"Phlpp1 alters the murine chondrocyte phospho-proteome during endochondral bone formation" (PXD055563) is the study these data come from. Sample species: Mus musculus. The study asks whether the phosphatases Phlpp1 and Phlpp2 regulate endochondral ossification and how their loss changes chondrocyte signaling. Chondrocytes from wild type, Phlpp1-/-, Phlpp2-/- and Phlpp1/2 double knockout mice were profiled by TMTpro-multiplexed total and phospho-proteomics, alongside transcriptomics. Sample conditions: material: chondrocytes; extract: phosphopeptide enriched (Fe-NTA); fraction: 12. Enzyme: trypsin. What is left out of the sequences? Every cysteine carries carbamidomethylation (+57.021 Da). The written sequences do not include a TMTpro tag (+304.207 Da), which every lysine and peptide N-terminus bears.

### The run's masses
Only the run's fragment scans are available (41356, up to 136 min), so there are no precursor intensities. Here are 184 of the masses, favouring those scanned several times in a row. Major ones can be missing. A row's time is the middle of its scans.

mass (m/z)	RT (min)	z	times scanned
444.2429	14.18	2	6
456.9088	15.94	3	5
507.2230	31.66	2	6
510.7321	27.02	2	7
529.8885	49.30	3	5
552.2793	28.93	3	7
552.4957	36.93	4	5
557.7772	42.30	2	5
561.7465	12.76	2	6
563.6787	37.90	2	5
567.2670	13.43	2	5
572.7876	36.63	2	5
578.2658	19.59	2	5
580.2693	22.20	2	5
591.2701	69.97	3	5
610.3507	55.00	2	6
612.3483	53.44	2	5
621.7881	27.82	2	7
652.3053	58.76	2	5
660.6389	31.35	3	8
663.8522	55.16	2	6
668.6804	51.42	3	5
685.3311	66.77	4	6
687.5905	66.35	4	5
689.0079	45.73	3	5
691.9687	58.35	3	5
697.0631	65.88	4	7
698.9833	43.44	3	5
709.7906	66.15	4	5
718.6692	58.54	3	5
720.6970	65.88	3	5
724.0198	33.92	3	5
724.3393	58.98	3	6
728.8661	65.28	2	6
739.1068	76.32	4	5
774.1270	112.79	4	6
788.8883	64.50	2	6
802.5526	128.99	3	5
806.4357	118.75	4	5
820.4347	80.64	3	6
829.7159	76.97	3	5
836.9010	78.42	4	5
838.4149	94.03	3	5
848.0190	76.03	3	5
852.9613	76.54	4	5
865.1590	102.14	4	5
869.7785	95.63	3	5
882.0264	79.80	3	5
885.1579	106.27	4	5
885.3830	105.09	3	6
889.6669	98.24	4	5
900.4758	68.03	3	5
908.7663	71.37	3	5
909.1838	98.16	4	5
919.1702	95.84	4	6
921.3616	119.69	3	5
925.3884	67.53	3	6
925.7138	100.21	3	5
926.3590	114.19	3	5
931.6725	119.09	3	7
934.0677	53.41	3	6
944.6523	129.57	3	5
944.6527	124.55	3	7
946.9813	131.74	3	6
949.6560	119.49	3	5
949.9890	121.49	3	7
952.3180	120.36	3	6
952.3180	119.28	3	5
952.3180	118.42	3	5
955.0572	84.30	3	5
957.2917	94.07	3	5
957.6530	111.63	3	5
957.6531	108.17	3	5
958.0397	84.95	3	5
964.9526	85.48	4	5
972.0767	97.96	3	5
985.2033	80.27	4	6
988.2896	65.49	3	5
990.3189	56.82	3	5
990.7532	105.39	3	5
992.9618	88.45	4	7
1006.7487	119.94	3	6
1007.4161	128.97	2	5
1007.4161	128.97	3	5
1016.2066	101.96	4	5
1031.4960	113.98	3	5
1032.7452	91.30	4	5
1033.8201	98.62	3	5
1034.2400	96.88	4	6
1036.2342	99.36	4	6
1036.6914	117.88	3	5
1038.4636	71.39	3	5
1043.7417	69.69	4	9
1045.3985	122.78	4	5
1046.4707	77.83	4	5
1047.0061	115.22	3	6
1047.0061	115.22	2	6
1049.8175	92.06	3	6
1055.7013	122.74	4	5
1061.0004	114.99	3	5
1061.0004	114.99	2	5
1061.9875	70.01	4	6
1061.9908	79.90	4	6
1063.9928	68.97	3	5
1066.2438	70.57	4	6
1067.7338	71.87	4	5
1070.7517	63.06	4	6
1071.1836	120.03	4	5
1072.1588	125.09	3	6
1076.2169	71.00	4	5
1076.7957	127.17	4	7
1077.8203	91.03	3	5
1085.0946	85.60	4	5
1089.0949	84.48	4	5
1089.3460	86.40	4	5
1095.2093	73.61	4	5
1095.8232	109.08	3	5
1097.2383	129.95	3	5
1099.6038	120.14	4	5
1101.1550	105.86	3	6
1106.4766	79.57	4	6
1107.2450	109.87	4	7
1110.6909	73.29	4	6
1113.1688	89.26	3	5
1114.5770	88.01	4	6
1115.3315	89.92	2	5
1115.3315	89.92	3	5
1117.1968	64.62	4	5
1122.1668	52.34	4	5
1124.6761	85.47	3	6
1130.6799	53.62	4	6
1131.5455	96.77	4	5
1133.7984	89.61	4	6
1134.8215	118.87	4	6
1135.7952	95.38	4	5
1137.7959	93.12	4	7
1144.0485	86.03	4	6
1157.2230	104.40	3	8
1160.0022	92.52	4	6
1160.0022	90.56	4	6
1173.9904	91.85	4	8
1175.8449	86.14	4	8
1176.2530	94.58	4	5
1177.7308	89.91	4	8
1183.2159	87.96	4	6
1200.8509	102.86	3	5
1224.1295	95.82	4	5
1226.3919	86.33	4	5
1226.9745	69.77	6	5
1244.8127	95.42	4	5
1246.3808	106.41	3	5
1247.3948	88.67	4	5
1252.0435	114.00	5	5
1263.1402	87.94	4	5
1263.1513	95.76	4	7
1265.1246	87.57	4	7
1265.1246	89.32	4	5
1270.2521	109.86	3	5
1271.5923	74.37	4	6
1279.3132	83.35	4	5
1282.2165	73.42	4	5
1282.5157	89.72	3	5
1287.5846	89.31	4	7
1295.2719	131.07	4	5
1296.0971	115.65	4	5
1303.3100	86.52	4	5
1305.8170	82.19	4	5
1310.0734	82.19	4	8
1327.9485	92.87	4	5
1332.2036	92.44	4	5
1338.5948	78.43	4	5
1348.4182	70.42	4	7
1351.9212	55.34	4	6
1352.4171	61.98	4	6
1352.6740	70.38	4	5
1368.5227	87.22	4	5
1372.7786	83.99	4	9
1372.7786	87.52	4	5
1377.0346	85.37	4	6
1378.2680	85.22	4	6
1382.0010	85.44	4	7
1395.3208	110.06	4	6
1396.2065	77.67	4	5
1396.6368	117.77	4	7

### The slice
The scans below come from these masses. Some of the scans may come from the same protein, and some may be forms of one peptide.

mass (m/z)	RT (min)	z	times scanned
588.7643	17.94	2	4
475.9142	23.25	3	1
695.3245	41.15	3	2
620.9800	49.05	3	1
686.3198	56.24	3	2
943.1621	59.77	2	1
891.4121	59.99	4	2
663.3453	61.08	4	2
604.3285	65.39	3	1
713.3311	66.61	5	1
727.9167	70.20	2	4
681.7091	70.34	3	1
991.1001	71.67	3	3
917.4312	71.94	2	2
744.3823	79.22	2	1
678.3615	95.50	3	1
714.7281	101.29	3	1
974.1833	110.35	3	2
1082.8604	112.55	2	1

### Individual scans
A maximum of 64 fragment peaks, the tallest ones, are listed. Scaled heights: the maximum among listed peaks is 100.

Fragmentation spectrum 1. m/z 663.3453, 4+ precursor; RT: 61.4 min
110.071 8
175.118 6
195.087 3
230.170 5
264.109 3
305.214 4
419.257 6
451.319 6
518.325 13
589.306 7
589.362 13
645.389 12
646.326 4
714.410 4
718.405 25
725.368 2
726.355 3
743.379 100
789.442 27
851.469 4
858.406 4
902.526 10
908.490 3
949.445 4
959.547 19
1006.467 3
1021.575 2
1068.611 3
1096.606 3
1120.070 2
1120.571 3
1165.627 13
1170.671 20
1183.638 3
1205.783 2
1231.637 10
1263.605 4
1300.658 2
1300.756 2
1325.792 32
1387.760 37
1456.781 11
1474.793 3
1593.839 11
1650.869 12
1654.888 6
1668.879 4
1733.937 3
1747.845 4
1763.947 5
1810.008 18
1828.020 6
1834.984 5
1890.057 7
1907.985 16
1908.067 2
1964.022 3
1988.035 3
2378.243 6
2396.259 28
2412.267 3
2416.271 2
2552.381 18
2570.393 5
Best candidate: NVAEALGHS(ph)PKDPGGGGGSVR - 0.99
From: Interferon regulatory factor 2-binding protein 1 (Irf2bp1, Q8R3Y8)
Ion assignments:
110.071 H immonium
175.118 y(1)
195.087 internal GH
305.214 tag ion
419.257 b(1)
518.325 b(2)
589.306 y(7)
589.362 b(3)
645.389 internal PKD
646.326 y(8)
718.405 b(4)
725.368 y(9)-H2O
726.355 y(9)-NH3
743.379 y(9)
789.442 b(5)
858.406 y(10)
902.526 b(6)
959.547 b(7)
1068.611 a(8)
1096.606 b(8)
1165.627 b(9)-H3PO4
1263.605 b(9)
1387.760 y(12)
1456.781 y(13)-H3PO4
1593.839 y(14)-H3PO4
1650.869 y(15)-H3PO4
1763.947 y(16)-H3PO4
1810.008 b(12)-H3PO4
1834.984 y(17)-H3PO4
1907.985 b(12)
1964.022 y(18)-H3PO4

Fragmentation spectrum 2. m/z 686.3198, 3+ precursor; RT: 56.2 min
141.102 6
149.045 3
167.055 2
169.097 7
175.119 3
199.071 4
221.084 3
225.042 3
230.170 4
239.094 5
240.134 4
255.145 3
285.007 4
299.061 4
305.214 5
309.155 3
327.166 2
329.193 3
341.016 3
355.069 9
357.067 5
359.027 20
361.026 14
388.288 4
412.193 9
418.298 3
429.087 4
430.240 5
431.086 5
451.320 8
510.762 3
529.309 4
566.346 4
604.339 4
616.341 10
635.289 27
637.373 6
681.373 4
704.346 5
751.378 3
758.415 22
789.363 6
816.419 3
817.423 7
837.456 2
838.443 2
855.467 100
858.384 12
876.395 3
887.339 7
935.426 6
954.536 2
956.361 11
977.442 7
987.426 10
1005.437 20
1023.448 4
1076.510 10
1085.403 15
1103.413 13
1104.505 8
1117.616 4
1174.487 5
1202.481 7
Best candidate: DTTEDS(ph)ITEDDK - 0.60; or DTTEDSIT(ph)EDDK - 0.30
The fragments leave the site open.
From: Overexpressed in colon carcinoma 1 protein homolog (P0C913)
Ion assignments (best match):
305.214 tag ion
451.320 y(1)
566.346 y(2)
681.373 y(3)
751.378 b(4)
935.426 b(6)-H3PO4

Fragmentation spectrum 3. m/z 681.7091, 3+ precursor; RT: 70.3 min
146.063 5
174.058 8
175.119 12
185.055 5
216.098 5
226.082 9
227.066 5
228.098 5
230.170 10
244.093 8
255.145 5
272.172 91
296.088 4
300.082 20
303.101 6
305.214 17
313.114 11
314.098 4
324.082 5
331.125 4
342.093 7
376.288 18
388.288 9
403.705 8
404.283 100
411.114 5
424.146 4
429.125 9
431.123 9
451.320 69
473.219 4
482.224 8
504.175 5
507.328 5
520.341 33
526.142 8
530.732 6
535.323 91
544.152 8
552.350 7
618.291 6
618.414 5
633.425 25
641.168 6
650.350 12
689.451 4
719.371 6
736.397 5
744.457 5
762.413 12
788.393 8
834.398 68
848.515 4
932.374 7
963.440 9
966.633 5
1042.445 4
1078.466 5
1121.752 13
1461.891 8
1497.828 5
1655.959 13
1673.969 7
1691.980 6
Best candidate: SILAKPSSS(ph)PDPR - 0.55; or SILAKPS(ph)SSPDPR - 0.20; or SILAKPSS(ph)SPDPR - 0.20
The fragments leave the site open.
From: Death-inducer obliterator 1 (Dido1, Q8C9B9)
Ion assignments (best match):
175.119 y(1)
255.145 y(2)-NH3
272.172 y(2)
305.214 tag ion
618.414 b(3)
689.451 b(4)
1121.752 b(5)
1461.891 b(9)-H3PO4
1673.969 b(11)-H3PO4

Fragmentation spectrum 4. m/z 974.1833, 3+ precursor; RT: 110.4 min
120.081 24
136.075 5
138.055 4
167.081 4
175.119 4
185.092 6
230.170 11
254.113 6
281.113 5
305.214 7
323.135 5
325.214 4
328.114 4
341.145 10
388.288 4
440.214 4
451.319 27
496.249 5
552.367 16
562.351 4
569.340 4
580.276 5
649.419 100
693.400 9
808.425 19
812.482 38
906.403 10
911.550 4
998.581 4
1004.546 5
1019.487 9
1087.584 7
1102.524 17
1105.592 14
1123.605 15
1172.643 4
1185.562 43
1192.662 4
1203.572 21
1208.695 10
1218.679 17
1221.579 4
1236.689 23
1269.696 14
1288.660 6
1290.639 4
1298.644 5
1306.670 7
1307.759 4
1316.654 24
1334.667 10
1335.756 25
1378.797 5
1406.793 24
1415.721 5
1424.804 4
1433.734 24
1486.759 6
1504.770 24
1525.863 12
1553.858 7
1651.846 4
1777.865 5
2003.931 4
Best candidate: RYS(ph)DLTTLVAFPSSSVYPTK - 0.99
From: DNA replication licensing factor MCM3 (Mcm3, P25206)
Ion assignments:
120.081 F immonium
136.075 Y immonium
167.081 internal PS-H2O
185.092 internal PS
305.214 tag ion
325.214 y(3)++
451.319 y(1)
552.367 y(2)
649.419 y(3)
693.400 b(3)-H3PO4
808.425 b(4)-H3PO4
812.482 y(4)
906.403 b(4)
911.550 y(5)
998.581 y(6)
1019.487 b(5)
1087.584 b(17)-H3PO4++
1102.524 b(6)-H2O
1123.605 b(7)-H3PO4
1172.643 y(8)
1203.572 b(7)-H2O
1221.579 b(7)
1236.689 b(8)-H3PO4
1269.696 y(9)
1306.670 a(8)
1316.654 b(8)-H2O
1334.667 b(8)
1335.756 b(9)-H3PO4
1406.793 b(10)-H3PO4
1415.721 b(9)-H2O
1433.734 b(9)
1486.759 b(10)-H2O
1504.770 b(10)
1553.858 b(11)-H3PO4
1651.846 b(11)

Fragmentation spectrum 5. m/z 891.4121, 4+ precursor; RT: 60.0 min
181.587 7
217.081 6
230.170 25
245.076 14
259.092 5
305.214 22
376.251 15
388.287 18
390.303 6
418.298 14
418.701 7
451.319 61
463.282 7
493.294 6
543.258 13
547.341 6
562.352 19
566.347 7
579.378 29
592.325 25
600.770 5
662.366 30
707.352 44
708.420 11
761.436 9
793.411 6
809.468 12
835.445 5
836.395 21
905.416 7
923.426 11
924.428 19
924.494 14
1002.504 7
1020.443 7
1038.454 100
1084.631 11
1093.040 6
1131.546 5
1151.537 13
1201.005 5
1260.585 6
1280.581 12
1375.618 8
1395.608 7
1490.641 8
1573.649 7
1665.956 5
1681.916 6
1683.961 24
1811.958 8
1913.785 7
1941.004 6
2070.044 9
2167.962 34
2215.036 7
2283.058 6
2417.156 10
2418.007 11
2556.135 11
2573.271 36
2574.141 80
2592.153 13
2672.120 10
Best candidate: ASEDESDLEDEEEKS(ph)QEDTEQK - 0.99
From: DNA replication licensing factor MCM3 (Mcm3, P25206)
Ion assignments:
217.081 internal SE
245.076 internal ED
259.092 internal EE
305.214 tag ion
376.251 b(1)
451.319 y(1)
463.282 b(2)
562.352 y(2)-NH3
579.378 y(2)
592.325 b(3)
707.352 b(4)
708.420 y(3)
809.468 y(4)
836.395 b(5)
905.416 b(6)-H2O
923.426 b(6)
924.494 y(5)
1020.443 b(7)-H2O
1038.454 b(7)
1093.040 y(13)-H3PO4++
1151.537 b(8)
1280.581 b(9)
1395.608 b(10)
1811.958 y(10)-H3PO4
1941.004 y(11)-H3PO4
2070.044 y(12)-H3PO4
2215.036 b(14)
2283.058 y(13)

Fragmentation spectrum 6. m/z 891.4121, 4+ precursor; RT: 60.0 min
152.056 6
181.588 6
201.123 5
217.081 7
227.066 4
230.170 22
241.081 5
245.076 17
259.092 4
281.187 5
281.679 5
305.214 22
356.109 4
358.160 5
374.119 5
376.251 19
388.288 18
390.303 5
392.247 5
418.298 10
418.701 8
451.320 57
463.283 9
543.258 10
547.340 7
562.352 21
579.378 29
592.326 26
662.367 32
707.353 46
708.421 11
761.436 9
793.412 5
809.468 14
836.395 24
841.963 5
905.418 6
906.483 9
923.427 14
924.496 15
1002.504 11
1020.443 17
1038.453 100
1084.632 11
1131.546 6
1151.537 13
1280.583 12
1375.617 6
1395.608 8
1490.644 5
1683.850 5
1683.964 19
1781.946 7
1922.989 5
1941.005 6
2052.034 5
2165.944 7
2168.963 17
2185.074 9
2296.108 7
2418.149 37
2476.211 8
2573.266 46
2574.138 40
The same precursor as scan 5 and at about the same time. The peaks in common include that scan's b(8), b(9), b(10), y(1), y(2), y(3), y(4) and y(5).
Best candidate: ASEDESDLEDEEEKS(ph)QEDTEQK - 0.99
From: DNA replication licensing factor MCM3 (Mcm3, P25206)
Ion assignments:
217.081 internal SE
227.066 internal ED-H2O
241.081 internal EE-H2O
245.076 internal ED
259.092 internal EE
281.679 y(2)-NH3++
305.214 tag ion
356.109 internal EDE-H2O
358.160 internal DLE
374.119 internal EDE
376.251 b(1)
451.320 y(1)
463.283 b(2)
562.352 y(2)-NH3
579.378 y(2)
592.326 b(3)
707.353 b(4)
708.421 y(3)
809.468 y(4)
836.395 b(5)
841.963 y(9)-H3PO4++
905.418 b(6)-H2O
906.483 y(5)-H2O
923.427 b(6)
924.496 y(5)
1020.443 b(7)-H2O
1038.453 b(7)
1151.537 b(8)
1280.583 b(9)
1395.608 b(10)
1941.005 y(11)-H3PO4
2185.074 y(13)-H3PO4

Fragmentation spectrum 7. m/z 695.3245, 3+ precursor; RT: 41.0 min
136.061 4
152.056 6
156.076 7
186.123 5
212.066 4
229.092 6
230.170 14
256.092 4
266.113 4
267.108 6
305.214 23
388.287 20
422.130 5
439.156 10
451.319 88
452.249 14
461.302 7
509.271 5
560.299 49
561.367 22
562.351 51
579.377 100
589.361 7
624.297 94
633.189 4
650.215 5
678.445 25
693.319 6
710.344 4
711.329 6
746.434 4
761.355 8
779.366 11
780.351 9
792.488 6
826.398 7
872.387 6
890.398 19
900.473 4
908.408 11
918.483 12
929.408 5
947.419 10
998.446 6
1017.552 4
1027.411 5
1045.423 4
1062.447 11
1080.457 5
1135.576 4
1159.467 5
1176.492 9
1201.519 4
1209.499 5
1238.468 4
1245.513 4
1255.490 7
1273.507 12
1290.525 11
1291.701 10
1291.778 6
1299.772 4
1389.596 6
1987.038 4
Best candidate: M(ox)GDSS(ph)QGDNNVQK - 0.95
From: Ubiquitin-protein ligase E3A (Ube3a, O08759)
Ion assignments:
229.092 internal NN
305.214 tag ion
451.319 y(1)
452.249 b(1)
509.271 b(2)
560.299 b(3)-CH4SO
561.367 y(2)-H2O
562.351 y(2)-NH3
579.377 y(2)
624.297 b(3)
678.445 y(3)
693.319 b(4)-H2O
711.329 b(4)
780.351 b(5)-H3PO4
792.488 y(4)
908.408 b(6)-H3PO4
1080.457 b(8)-H3PO4

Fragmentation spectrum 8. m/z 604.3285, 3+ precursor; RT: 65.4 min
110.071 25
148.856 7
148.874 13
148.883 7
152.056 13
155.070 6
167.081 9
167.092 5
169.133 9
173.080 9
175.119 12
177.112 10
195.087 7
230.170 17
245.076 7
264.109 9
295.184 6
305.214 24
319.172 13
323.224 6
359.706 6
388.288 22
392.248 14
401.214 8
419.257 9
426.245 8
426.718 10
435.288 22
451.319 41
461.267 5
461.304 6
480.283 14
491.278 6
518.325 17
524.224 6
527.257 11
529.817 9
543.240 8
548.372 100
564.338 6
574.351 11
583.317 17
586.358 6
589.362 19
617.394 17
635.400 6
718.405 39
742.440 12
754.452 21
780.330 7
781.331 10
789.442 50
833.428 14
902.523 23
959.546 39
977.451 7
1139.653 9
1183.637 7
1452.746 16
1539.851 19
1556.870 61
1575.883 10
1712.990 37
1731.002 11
Compared with scan 1, the neutral mass is about 839.39 Da lighter. Shared peaks include that scan's b(1), b(2), b(3), b(4), b(5), b(6) and b(7). Shifted by that mass: scan 1's y(12) to 548.372 (y(2) here).
Best candidate: NVAEALGHS(ph)PK - 0.99
From: Interferon regulatory factor 2-binding protein 1 (Irf2bp1, Q8R3Y8)
Ion assignments:
110.071 H immonium
167.092 internal GH-CO
195.087 internal GH
305.214 tag ion
419.257 b(1)
426.718 y(4)++
451.319 y(1)
518.325 b(2)
548.372 y(2)
583.317 b(9)-H3PO4++
589.362 b(3)
617.394 y(3)-H3PO4
718.405 b(4)
754.452 y(4)-H3PO4
789.442 b(5)
902.523 b(6)
959.546 b(7)

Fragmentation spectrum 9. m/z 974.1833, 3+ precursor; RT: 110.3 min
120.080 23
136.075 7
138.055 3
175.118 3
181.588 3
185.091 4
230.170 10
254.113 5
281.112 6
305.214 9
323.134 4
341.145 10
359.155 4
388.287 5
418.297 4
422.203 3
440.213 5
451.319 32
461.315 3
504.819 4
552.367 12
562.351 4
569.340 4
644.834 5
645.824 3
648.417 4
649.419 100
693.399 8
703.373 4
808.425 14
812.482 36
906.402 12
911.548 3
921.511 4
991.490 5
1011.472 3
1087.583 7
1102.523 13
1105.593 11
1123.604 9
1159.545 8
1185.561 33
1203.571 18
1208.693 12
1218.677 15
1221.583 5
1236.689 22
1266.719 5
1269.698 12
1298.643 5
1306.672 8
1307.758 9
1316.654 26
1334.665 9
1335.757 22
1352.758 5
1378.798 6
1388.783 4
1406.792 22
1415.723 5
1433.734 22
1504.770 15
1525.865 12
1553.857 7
The same precursor as scan 4 and at about the same time. Shared peaks include that scan's b(9), b(10), y(1), y(2), y(3), y(4), y(5) and y(9).
Best candidate: RYS(ph)DLTTLVAFPSSSVYPTK - 0.99
From: DNA replication licensing factor MCM3 (Mcm3, P25206)
Ion assignments:
120.080 F immonium
136.075 Y immonium
185.091 internal PS
305.214 tag ion
359.155 internal PSSS
451.319 y(1)
461.315 b(1)
552.367 y(2)
649.419 y(3)
693.399 b(3)-H3PO4
808.425 b(4)-H3PO4
812.482 y(4)
906.402 b(4)
911.548 y(5)
921.511 b(5)-H3PO4
1087.583 b(17)-H3PO4++
1102.523 b(6)-H2O
1123.604 b(7)-H3PO4
1203.571 b(7)-H2O
1221.583 b(7)
1236.689 b(8)-H3PO4
1269.698 y(9)
1306.672 a(8)
1316.654 b(8)-H2O
1334.665 b(8)
1335.757 b(9)-H3PO4
1406.792 b(10)-H3PO4
1415.723 b(9)-H2O
1433.734 b(9)
1504.770 b(10)
1553.857 b(11)-H3PO4

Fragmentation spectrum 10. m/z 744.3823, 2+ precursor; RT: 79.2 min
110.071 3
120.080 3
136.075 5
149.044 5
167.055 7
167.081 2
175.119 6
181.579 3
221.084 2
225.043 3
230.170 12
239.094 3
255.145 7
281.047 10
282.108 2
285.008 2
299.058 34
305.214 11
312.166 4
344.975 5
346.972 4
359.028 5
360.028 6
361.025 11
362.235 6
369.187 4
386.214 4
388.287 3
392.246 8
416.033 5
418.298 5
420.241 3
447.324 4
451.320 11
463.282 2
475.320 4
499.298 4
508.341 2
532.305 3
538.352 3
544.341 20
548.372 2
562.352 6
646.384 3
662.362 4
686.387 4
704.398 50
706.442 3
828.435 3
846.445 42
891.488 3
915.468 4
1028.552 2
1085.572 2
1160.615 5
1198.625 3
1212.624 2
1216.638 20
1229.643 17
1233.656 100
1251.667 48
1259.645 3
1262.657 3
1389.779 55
Best candidate: GLS(ph)PSYLGGPR - 0.98
From: Death-inducer obliterator 1 (Dido1, Q8C9B9)
Ion assignments:
136.075 Y immonium
175.119 y(1)
255.145 y(2)-NH3
305.214 tag ion
312.166 y(3)-NH3
362.235 b(1)
369.187 y(4)-NH3
386.214 y(4)
447.324 a(2)
475.320 b(2)
499.298 y(5)
544.341 b(3)-H3PO4
662.362 y(6)
828.435 y(8)-H2O
846.445 y(8)
891.488 b(6)-H3PO4
915.468 y(9)-H3PO4
1028.552 y(10)-H3PO4

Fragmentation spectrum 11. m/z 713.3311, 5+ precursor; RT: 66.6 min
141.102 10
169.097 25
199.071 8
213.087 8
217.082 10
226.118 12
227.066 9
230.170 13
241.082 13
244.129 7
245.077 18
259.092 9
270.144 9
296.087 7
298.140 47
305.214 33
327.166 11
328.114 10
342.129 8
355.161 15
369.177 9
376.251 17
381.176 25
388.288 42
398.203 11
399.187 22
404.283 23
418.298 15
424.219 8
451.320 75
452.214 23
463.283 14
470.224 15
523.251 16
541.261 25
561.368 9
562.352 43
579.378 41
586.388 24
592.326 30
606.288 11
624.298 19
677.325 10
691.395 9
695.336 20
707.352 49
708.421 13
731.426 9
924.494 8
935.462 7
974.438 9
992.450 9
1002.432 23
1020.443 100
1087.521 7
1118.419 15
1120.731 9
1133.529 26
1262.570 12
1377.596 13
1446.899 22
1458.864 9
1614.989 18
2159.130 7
The same neutral mass as scan 5, at another charge, but 7 min later. A modification may sit on another residue here, which would move the fragments between the two sites. Shared peaks include scan 5's b(1), b(2), b(3), b(4), y(1), y(2), y(3) and y(5).
Best candidate: ASEDES(ph)DLEDEEEKSQEDTEQK - 0.99
From: DNA replication licensing factor MCM3 (Mcm3, P25206)
Ion assignments:
305.214 tag ion
376.251 b(1)
451.320 y(1)
463.283 b(2)
561.368 y(2)-H2O
562.352 y(2)-NH3
579.378 y(2)
592.326 b(3)
691.395 y(3)-NH3
707.352 b(4)
708.421 y(3)
924.494 y(5)
1020.443 b(7)-H3PO4
1118.419 b(7)
1133.529 b(8)-H3PO4
1262.570 b(9)-H3PO4
1377.596 b(18)++

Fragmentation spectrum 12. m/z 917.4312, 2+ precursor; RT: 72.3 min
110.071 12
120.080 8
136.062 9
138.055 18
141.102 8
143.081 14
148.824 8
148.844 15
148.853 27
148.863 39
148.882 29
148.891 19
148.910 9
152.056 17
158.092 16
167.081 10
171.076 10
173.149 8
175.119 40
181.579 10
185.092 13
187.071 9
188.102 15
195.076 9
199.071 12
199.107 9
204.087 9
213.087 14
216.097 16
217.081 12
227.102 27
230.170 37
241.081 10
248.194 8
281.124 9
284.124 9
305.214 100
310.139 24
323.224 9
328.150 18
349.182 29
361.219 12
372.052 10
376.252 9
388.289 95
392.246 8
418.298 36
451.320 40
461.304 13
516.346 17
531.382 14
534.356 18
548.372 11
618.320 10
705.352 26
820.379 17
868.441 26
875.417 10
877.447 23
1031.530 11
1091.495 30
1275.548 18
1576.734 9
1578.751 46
Best candidate: LINS(ph)SDDLQDSSR - 0.60; or LINSS(ph)DDLQDSSR - 0.35
The fragments leave the site open.
From: Myotubularin-related protein 12 (Mtmr12, Q80TA6)
Ion assignments (best match):
158.092 y(1)-NH3
175.119 y(1)
305.214 tag ion
349.182 y(3)
418.298 b(1)
531.382 b(2)
705.352 y(6)
820.379 y(7)
868.441 prec-H3PO4++
1031.530 b(7)-H3PO4

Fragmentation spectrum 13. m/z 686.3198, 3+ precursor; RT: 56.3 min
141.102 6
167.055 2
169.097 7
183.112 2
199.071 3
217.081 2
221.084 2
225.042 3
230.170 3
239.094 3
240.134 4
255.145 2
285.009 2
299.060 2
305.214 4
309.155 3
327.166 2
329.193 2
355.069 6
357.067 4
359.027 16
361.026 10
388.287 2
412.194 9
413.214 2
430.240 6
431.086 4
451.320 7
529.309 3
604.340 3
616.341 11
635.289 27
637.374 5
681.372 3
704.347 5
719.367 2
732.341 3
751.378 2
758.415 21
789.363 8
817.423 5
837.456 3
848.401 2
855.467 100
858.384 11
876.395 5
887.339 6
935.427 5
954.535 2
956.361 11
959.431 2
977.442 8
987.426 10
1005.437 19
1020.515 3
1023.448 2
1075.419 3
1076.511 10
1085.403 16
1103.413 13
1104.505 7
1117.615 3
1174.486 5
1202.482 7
Best candidate: DTTEDS(ph)ITEDDK - 0.60; or DTTEDSIT(ph)EDDK - 0.25
The fragments leave the site open.
From: Overexpressed in colon carcinoma 1 protein homolog (P0C913)
Ion assignments (best match):
305.214 tag ion
451.320 y(1)
681.372 y(3)
751.378 b(4)
848.401 b(5)-H2O
935.427 b(6)-H3PO4

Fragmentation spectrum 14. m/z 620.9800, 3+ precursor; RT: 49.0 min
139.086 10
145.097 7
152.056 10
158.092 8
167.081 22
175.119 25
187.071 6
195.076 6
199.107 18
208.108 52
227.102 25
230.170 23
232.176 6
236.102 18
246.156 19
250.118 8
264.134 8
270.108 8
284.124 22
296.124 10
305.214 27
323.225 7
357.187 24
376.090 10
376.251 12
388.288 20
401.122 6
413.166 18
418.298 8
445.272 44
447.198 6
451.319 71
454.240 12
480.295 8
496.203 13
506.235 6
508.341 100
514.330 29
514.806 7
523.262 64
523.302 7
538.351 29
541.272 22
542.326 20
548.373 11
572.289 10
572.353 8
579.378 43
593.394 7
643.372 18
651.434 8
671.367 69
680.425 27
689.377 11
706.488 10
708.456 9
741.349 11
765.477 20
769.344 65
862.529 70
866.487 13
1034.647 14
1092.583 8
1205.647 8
Best candidate: AS(ph)PEPEGETAGK - 0.99
From: Interferon regulatory factor 2-binding protein 1 (Irf2bp1, Q8R3Y8)
Ion assignments:
284.124 internal PEG
305.214 tag ion
376.251 b(1)
413.166 internal EPEG
445.272 b(2)-H3PO4
451.319 y(1)
508.341 y(2)
542.326 b(3)-H3PO4
579.378 y(3)
671.367 b(4)-H3PO4
680.425 y(4)
741.349 a(4)
769.344 b(4)
866.487 y(6)
1092.583 y(8)

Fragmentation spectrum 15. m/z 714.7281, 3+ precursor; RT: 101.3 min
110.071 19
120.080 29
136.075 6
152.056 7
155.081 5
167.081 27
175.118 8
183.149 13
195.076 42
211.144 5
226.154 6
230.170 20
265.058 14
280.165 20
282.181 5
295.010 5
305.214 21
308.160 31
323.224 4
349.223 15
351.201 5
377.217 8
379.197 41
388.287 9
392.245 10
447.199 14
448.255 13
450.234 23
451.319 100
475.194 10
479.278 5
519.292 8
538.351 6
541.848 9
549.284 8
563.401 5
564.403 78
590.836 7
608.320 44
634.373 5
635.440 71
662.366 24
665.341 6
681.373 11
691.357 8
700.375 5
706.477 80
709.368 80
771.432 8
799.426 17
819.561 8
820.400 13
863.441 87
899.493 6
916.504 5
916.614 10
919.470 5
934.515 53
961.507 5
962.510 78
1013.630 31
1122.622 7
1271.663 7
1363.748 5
Best candidate: SSETPGVPS(ph)PIAALK - 0.99
From: Interferon regulatory factor 2-binding protein 1 (Irf2bp1, Q8R3Y8)
Ion assignments:
155.081 internal PG
183.149 internal PI-CO
211.144 internal PI
265.058 internal PS(ph)
282.181 internal PIA
305.214 tag ion
351.201 internal PGVP
392.245 b(1)
451.319 y(1)
475.194 internal PS(ph)PI
479.278 b(2)
541.848 y(8)-H3PO4++
564.403 y(2)
590.836 y(8)++
608.320 b(3)
635.440 y(3)
681.373 a(4)
691.357 b(4)-H2O
706.477 y(4)
709.368 b(4)
819.561 y(5)
863.441 b(6)
916.614 y(6)
934.515 a(7)
962.510 b(7)

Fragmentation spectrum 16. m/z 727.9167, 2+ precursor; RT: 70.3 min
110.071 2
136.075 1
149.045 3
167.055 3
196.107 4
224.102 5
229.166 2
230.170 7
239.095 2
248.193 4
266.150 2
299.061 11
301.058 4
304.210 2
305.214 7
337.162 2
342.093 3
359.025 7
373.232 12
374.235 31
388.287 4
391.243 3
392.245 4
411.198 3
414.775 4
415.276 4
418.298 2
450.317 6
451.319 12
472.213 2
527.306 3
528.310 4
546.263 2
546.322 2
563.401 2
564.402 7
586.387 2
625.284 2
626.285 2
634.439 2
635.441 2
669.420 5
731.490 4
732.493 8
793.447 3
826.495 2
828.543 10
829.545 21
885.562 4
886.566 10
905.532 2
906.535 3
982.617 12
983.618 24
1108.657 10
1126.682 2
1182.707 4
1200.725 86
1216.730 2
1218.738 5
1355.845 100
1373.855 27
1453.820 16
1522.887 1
Best candidate: S(ph)PGPPALK - 0.99
From: Interferon regulatory factor 2-binding protein 1 (Irf2bp1, Q8R3Y8)
Ion assignments:
305.214 tag ion
415.276 y(5)++
451.319 y(1)
472.213 b(1)
528.310 b(3)-H3PO4
564.402 y(2)
626.285 b(3)
635.441 y(3)
732.493 y(4)
793.447 b(6)-H3PO4
829.545 y(5)
886.566 y(6)
906.535 b(7)-H3PO4
983.618 y(7)

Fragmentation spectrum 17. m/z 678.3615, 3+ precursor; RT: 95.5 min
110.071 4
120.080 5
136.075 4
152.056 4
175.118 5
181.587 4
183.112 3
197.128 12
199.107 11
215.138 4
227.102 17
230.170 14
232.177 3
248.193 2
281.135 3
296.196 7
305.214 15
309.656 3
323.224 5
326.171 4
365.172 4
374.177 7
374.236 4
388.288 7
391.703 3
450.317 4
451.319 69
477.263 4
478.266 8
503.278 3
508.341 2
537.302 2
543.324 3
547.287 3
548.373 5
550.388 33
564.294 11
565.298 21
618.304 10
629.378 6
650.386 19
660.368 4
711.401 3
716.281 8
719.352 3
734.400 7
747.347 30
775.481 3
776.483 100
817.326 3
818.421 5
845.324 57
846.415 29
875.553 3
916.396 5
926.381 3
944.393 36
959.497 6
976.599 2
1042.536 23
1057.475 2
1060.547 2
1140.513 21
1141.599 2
Best candidate: S(ph)EDEVLTVPEVK - 0.99
From: Cation-independent mannose-6-phosphate receptor (Igf2r, Q07113)
Ion assignments:
197.128 internal VP
199.107 internal PE-CO
215.138 internal LT
227.102 internal PE
305.214 tag ion
326.171 internal VPE
451.319 y(1)
503.278 b(2)-H3PO4
550.388 y(2)
618.304 b(3)-H3PO4
716.281 b(3)
747.347 b(4)-H3PO4
776.483 y(4)
817.326 a(4)
845.324 b(4)
846.415 b(5)-H3PO4
875.553 y(5)
916.396 a(5)
926.381 b(5)-H2O
944.393 b(5)
959.497 b(6)-H3PO4
976.599 y(6)
1057.475 b(6)
1060.547 b(7)-H3PO4
1140.513 b(7)-H2O

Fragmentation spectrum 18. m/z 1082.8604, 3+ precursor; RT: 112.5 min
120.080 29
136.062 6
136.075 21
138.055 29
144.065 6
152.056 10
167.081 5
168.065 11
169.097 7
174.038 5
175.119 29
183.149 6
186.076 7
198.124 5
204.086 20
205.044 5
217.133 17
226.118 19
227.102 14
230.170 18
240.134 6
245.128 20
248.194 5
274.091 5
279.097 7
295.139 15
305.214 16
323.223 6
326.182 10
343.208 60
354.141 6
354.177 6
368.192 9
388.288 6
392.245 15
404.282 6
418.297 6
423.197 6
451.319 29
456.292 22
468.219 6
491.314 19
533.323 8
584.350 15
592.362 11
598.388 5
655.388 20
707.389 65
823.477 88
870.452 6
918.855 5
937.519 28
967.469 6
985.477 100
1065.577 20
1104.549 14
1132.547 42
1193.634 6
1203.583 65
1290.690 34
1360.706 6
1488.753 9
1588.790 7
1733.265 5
Best candidate: SVTDYDFAPFLNNS(ph)PQQNPAAQLPAR picked at isotope +1 - 0.95
From: Unconventional myosin-VI (Myo6, Q64331)
Ion assignments:
120.080 F immonium
136.075 Y immonium
169.097 internal AP
175.119 y(1)
198.124 internal PQ-CO
217.133 internal PF-CO
226.118 internal PQ
240.134 internal PAA
245.128 internal PF
279.097 internal DY
305.214 tag ion
326.182 y(3)-NH3
343.208 y(3)
354.177 internal PQQ
368.192 internal PAAQ
392.245 b(1)
456.292 y(4)
468.219 internal PQQN
491.314 b(2)
584.350 y(5)
592.362 b(3)
655.388 y(6)
707.389 b(4)
823.477 y(8)
870.452 b(5)
937.519 y(9)
967.469 b(6)-H2O
985.477 b(6)
1065.577 y(10)
1104.549 a(7)
1132.547 b(7)
1193.634 y(11)
1203.583 b(8)
1290.690 y(12)

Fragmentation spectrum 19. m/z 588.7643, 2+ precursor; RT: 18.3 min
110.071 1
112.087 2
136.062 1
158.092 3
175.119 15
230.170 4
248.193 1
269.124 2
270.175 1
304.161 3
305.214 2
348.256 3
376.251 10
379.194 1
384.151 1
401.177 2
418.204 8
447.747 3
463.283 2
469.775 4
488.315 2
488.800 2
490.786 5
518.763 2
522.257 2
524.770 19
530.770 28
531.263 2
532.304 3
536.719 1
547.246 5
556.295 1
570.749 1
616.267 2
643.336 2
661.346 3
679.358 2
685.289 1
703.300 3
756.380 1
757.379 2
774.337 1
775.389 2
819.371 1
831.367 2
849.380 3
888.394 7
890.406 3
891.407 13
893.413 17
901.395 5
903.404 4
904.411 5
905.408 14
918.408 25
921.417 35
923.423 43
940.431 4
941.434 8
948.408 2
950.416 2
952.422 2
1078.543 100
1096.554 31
Best candidate: ASS(ph)ENER - 0.90
From: UV radiation resistance-associated protein (Uvrag, Q8K245)
Ion assignments:
112.087 R-NH3 immonium
158.092 y(1)-NH3
175.119 y(1)
304.161 y(2)
305.214 tag ion
348.256 a(1)
376.251 b(1)
401.177 y(3)-NH3
418.204 y(3)
463.283 b(2)
532.304 b(3)-H3PO4
547.246 y(4)
616.267 y(5)-H3PO4
661.346 b(4)-H3PO4
703.300 y(6)-H3PO4
775.389 b(5)-H3PO4

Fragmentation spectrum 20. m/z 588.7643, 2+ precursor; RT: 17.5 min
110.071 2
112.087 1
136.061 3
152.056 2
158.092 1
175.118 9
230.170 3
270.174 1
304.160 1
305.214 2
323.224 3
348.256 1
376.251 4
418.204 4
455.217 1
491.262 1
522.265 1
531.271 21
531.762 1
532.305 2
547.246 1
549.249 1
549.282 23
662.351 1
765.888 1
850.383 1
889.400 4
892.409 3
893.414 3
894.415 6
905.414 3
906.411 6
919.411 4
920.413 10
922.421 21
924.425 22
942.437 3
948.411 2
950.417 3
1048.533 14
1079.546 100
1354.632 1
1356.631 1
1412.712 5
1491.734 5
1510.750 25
Best candidate: ASS(ph)ENER - 0.45; or AS(ph)SENER - 0.40
The fragments leave the site open.
From: UV radiation resistance-associated protein (Uvrag, Q8K245)
Ion assignments (best match):
112.087 R-NH3 immonium
158.092 y(1)-NH3
175.118 y(1)
304.160 y(2)
305.214 tag ion
348.256 a(1)
376.251 b(1)
418.204 y(3)
532.305 b(3)-H3PO4
547.246 y(4)

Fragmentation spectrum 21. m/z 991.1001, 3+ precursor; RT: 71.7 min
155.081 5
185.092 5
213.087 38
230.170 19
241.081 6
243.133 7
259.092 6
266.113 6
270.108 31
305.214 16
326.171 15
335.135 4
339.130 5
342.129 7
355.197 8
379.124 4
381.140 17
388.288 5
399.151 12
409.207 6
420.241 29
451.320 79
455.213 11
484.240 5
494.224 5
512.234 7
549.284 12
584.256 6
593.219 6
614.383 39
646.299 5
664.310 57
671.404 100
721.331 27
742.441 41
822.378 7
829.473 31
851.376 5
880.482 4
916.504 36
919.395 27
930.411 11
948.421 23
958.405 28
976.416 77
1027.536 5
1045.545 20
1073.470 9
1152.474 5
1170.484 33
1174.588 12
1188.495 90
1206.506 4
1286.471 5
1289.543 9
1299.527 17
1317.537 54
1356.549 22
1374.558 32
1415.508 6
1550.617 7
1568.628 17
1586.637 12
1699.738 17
Best candidate: DEDGES(ph)GPDEGPDLEESSAGYK - 0.99
From: Histone deacetylase 5 (Hdac5, Q9Z2V6)
Ion assignments:
155.081 internal GP
185.092 internal PD-CO
213.087 internal PD
241.081 internal EE-H2O
243.133 internal LE
259.092 internal EE
270.108 internal GPD
305.214 tag ion
326.171 internal PDL
342.129 internal PDE
399.151 internal GPDE
420.241 b(1)
451.320 y(1)
455.213 internal PDLE
549.284 b(2)
584.256 internal PDLEE
614.383 y(2)
646.299 b(3)-H2O
664.310 b(3)
671.404 y(3)
721.331 b(4)
742.441 y(4)
829.473 y(5)
916.504 y(6)
919.395 b(6)-H3PO4
976.416 b(7)-H3PO4
1027.536 y(7)-H2O
1045.545 y(7)
1073.470 b(8)-H3PO4
1174.588 y(8)
1188.495 b(9)-H3PO4
1286.471 b(9)
1317.537 b(10)-H3PO4
1374.558 b(11)-H3PO4
1415.508 b(10)
1586.637 b(13)-H3PO4

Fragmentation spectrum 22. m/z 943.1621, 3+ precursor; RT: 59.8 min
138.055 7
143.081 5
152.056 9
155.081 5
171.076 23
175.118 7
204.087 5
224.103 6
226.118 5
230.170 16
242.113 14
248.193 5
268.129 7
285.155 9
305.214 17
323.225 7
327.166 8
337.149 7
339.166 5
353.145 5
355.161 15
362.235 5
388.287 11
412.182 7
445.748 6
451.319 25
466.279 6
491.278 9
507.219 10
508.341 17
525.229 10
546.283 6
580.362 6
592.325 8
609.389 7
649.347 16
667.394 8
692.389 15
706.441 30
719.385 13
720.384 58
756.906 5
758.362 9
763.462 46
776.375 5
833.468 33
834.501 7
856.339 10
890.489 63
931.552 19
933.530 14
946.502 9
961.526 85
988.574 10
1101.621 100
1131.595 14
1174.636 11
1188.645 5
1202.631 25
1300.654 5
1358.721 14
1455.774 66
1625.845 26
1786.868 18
Best candidate: GETGALGAP(ox)GAP(ox)GPP(ox)GSP(ox)GPAGPTGK - 0.70
From: Collagen alpha-1(II) chain (Col2a1, P28481), if the peptide is right
Ion assignments:
143.081 internal P(ox)G-CO
155.081 internal GP
171.076 internal P(ox)G
226.118 internal GPA
242.113 internal GAP(ox)
268.129 internal P(ox)GP
305.214 tag ion
327.166 internal AGPT
339.166 internal AP(ox)GP
355.161 internal P(ox)GAP(ox)
362.235 b(1)
412.182 internal P(ox)GAP(ox)G
451.319 y(1)
466.279 y(7)++
491.278 b(2)
508.341 y(2)
525.229 internal P(ox)GPP(ox)GS
592.325 b(3)
609.389 y(3)
649.347 b(4)
692.389 a(5)
706.441 y(4)
719.385 y(13)-H2O++
720.384 b(5)
756.906 y(14)++
763.462 y(5)
833.468 b(6)
834.501 y(6)
890.489 b(7)
931.552 y(7)
933.530 a(8)
961.526 b(8)
988.574 y(8)
1101.621 y(9)
1131.595 b(10)
1174.636 a(11)
1188.645 y(10)
1202.631 b(11)
1358.721 y(12)
1455.774 y(13)
1625.845 y(15)

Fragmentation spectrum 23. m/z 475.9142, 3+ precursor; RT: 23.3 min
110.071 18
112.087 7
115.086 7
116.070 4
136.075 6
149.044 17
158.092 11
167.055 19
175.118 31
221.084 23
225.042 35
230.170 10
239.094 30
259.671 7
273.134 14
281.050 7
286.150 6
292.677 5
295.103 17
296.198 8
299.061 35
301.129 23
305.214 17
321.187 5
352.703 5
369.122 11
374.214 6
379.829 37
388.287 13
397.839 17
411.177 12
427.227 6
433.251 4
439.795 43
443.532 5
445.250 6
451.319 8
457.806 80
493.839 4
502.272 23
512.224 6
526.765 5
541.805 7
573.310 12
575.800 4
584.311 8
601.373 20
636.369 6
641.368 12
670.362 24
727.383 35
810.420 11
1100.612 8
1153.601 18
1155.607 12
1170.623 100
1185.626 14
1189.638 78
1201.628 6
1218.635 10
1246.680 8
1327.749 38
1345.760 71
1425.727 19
Best candidate: GRT(ph)GPAGAAGAR - 0.99
From: Collagen alpha-1(II) chain (Col2a1, P28481)
Ion assignments:
112.087 R-NH3 immonium
158.092 y(1)-NH3
175.118 y(1)
259.671 b(2)++
286.150 y(3)-NH3
305.214 tag ion
374.214 y(4)
445.250 y(5)
502.272 y(6)
526.765 b(8)++
541.805 b(10)-H3PO4++
573.310 y(7)
601.373 b(3)-H3PO4
670.362 y(8)
727.383 y(9)
810.420 y(10)-H3PO4
1425.727 prec

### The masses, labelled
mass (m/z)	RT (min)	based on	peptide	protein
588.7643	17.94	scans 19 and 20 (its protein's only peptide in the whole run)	ASS(ph)ENER	Uvrag (rests on one peptide)
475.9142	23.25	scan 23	GRT(ph)GPAGAAGAR	Col2a1
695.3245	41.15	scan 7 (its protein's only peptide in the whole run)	M(ox)GDSS(ph)QGDNNVQK	Ube3a (rests on one peptide)
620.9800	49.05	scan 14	AS(ph)PEPEGETAGK	Irf2bp1
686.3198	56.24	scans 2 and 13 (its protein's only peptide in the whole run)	DTTEDS(ph)ITEDDK (site uncertain)	Overexpressed in colon carcinoma 1 protein homolog (P0C913) (rests on one peptide)
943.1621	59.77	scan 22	GETGALGAP(ox)GAP(ox)GPP(ox)GSP(ox)GPAGPTGK (uncertain)	Col2a1, if the peptide is right
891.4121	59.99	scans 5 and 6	ASEDESDLEDEEEKS(ph)QEDTEQK	Mcm3
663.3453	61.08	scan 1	NVAEALGHS(ph)PKDPGGGGGSVR	Irf2bp1
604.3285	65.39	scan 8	NVAEALGHS(ph)PK	Irf2bp1
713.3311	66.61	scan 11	ASEDES(ph)DLEDEEEKSQEDTEQK	Mcm3
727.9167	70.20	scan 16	S(ph)PGPPALK	Irf2bp1
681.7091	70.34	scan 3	SILAKPSSS(ph)PDPR (site uncertain)	Dido1
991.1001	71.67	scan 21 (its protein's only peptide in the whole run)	DEDGES(ph)GPDEGPDLEESSAGYK	Hdac5 (rests on one peptide)
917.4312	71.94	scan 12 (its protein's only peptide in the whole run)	LINS(ph)SDDLQDSSR (site uncertain)	Mtmr12 (rests on one peptide)
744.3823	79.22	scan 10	GLS(ph)PSYLGGPR	Dido1
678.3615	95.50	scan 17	S(ph)EDEVLTVPEVK	Igf2r
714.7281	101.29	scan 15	SSETPGVPS(ph)PIAALK	Irf2bp1
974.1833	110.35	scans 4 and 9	RYS(ph)DLTTLVAFPSSSVYPTK	Mcm3
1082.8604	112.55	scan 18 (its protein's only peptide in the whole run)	SVTDYDFAPFLNNS(ph)PQQNPAAQLPAR picked at isotope +1	Myo6 (rests on one peptide)

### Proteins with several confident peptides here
- Scans 1, 8, 14, 15 and 16: 5 peptides of Interferon regulatory factor 2-binding protein 1 (Irf2bp1, Q8R3Y8). These scans cover residues 66-73, 383-394 and 413-448 of its 584 residues.
- Scans 3 and 10: 2 peptides of Death-inducer obliterator 1 (Dido1, Q8C9B9). These scans cover residues 1008-1020 and 1838-1848 of its 2256 residues.
- Scans 4, 5, 6, 9 and 11: 2 peptides of DNA replication licensing factor MCM3 (Mcm3, P25206). These scans cover residues 158-177 and 667-688 of its 812 residues.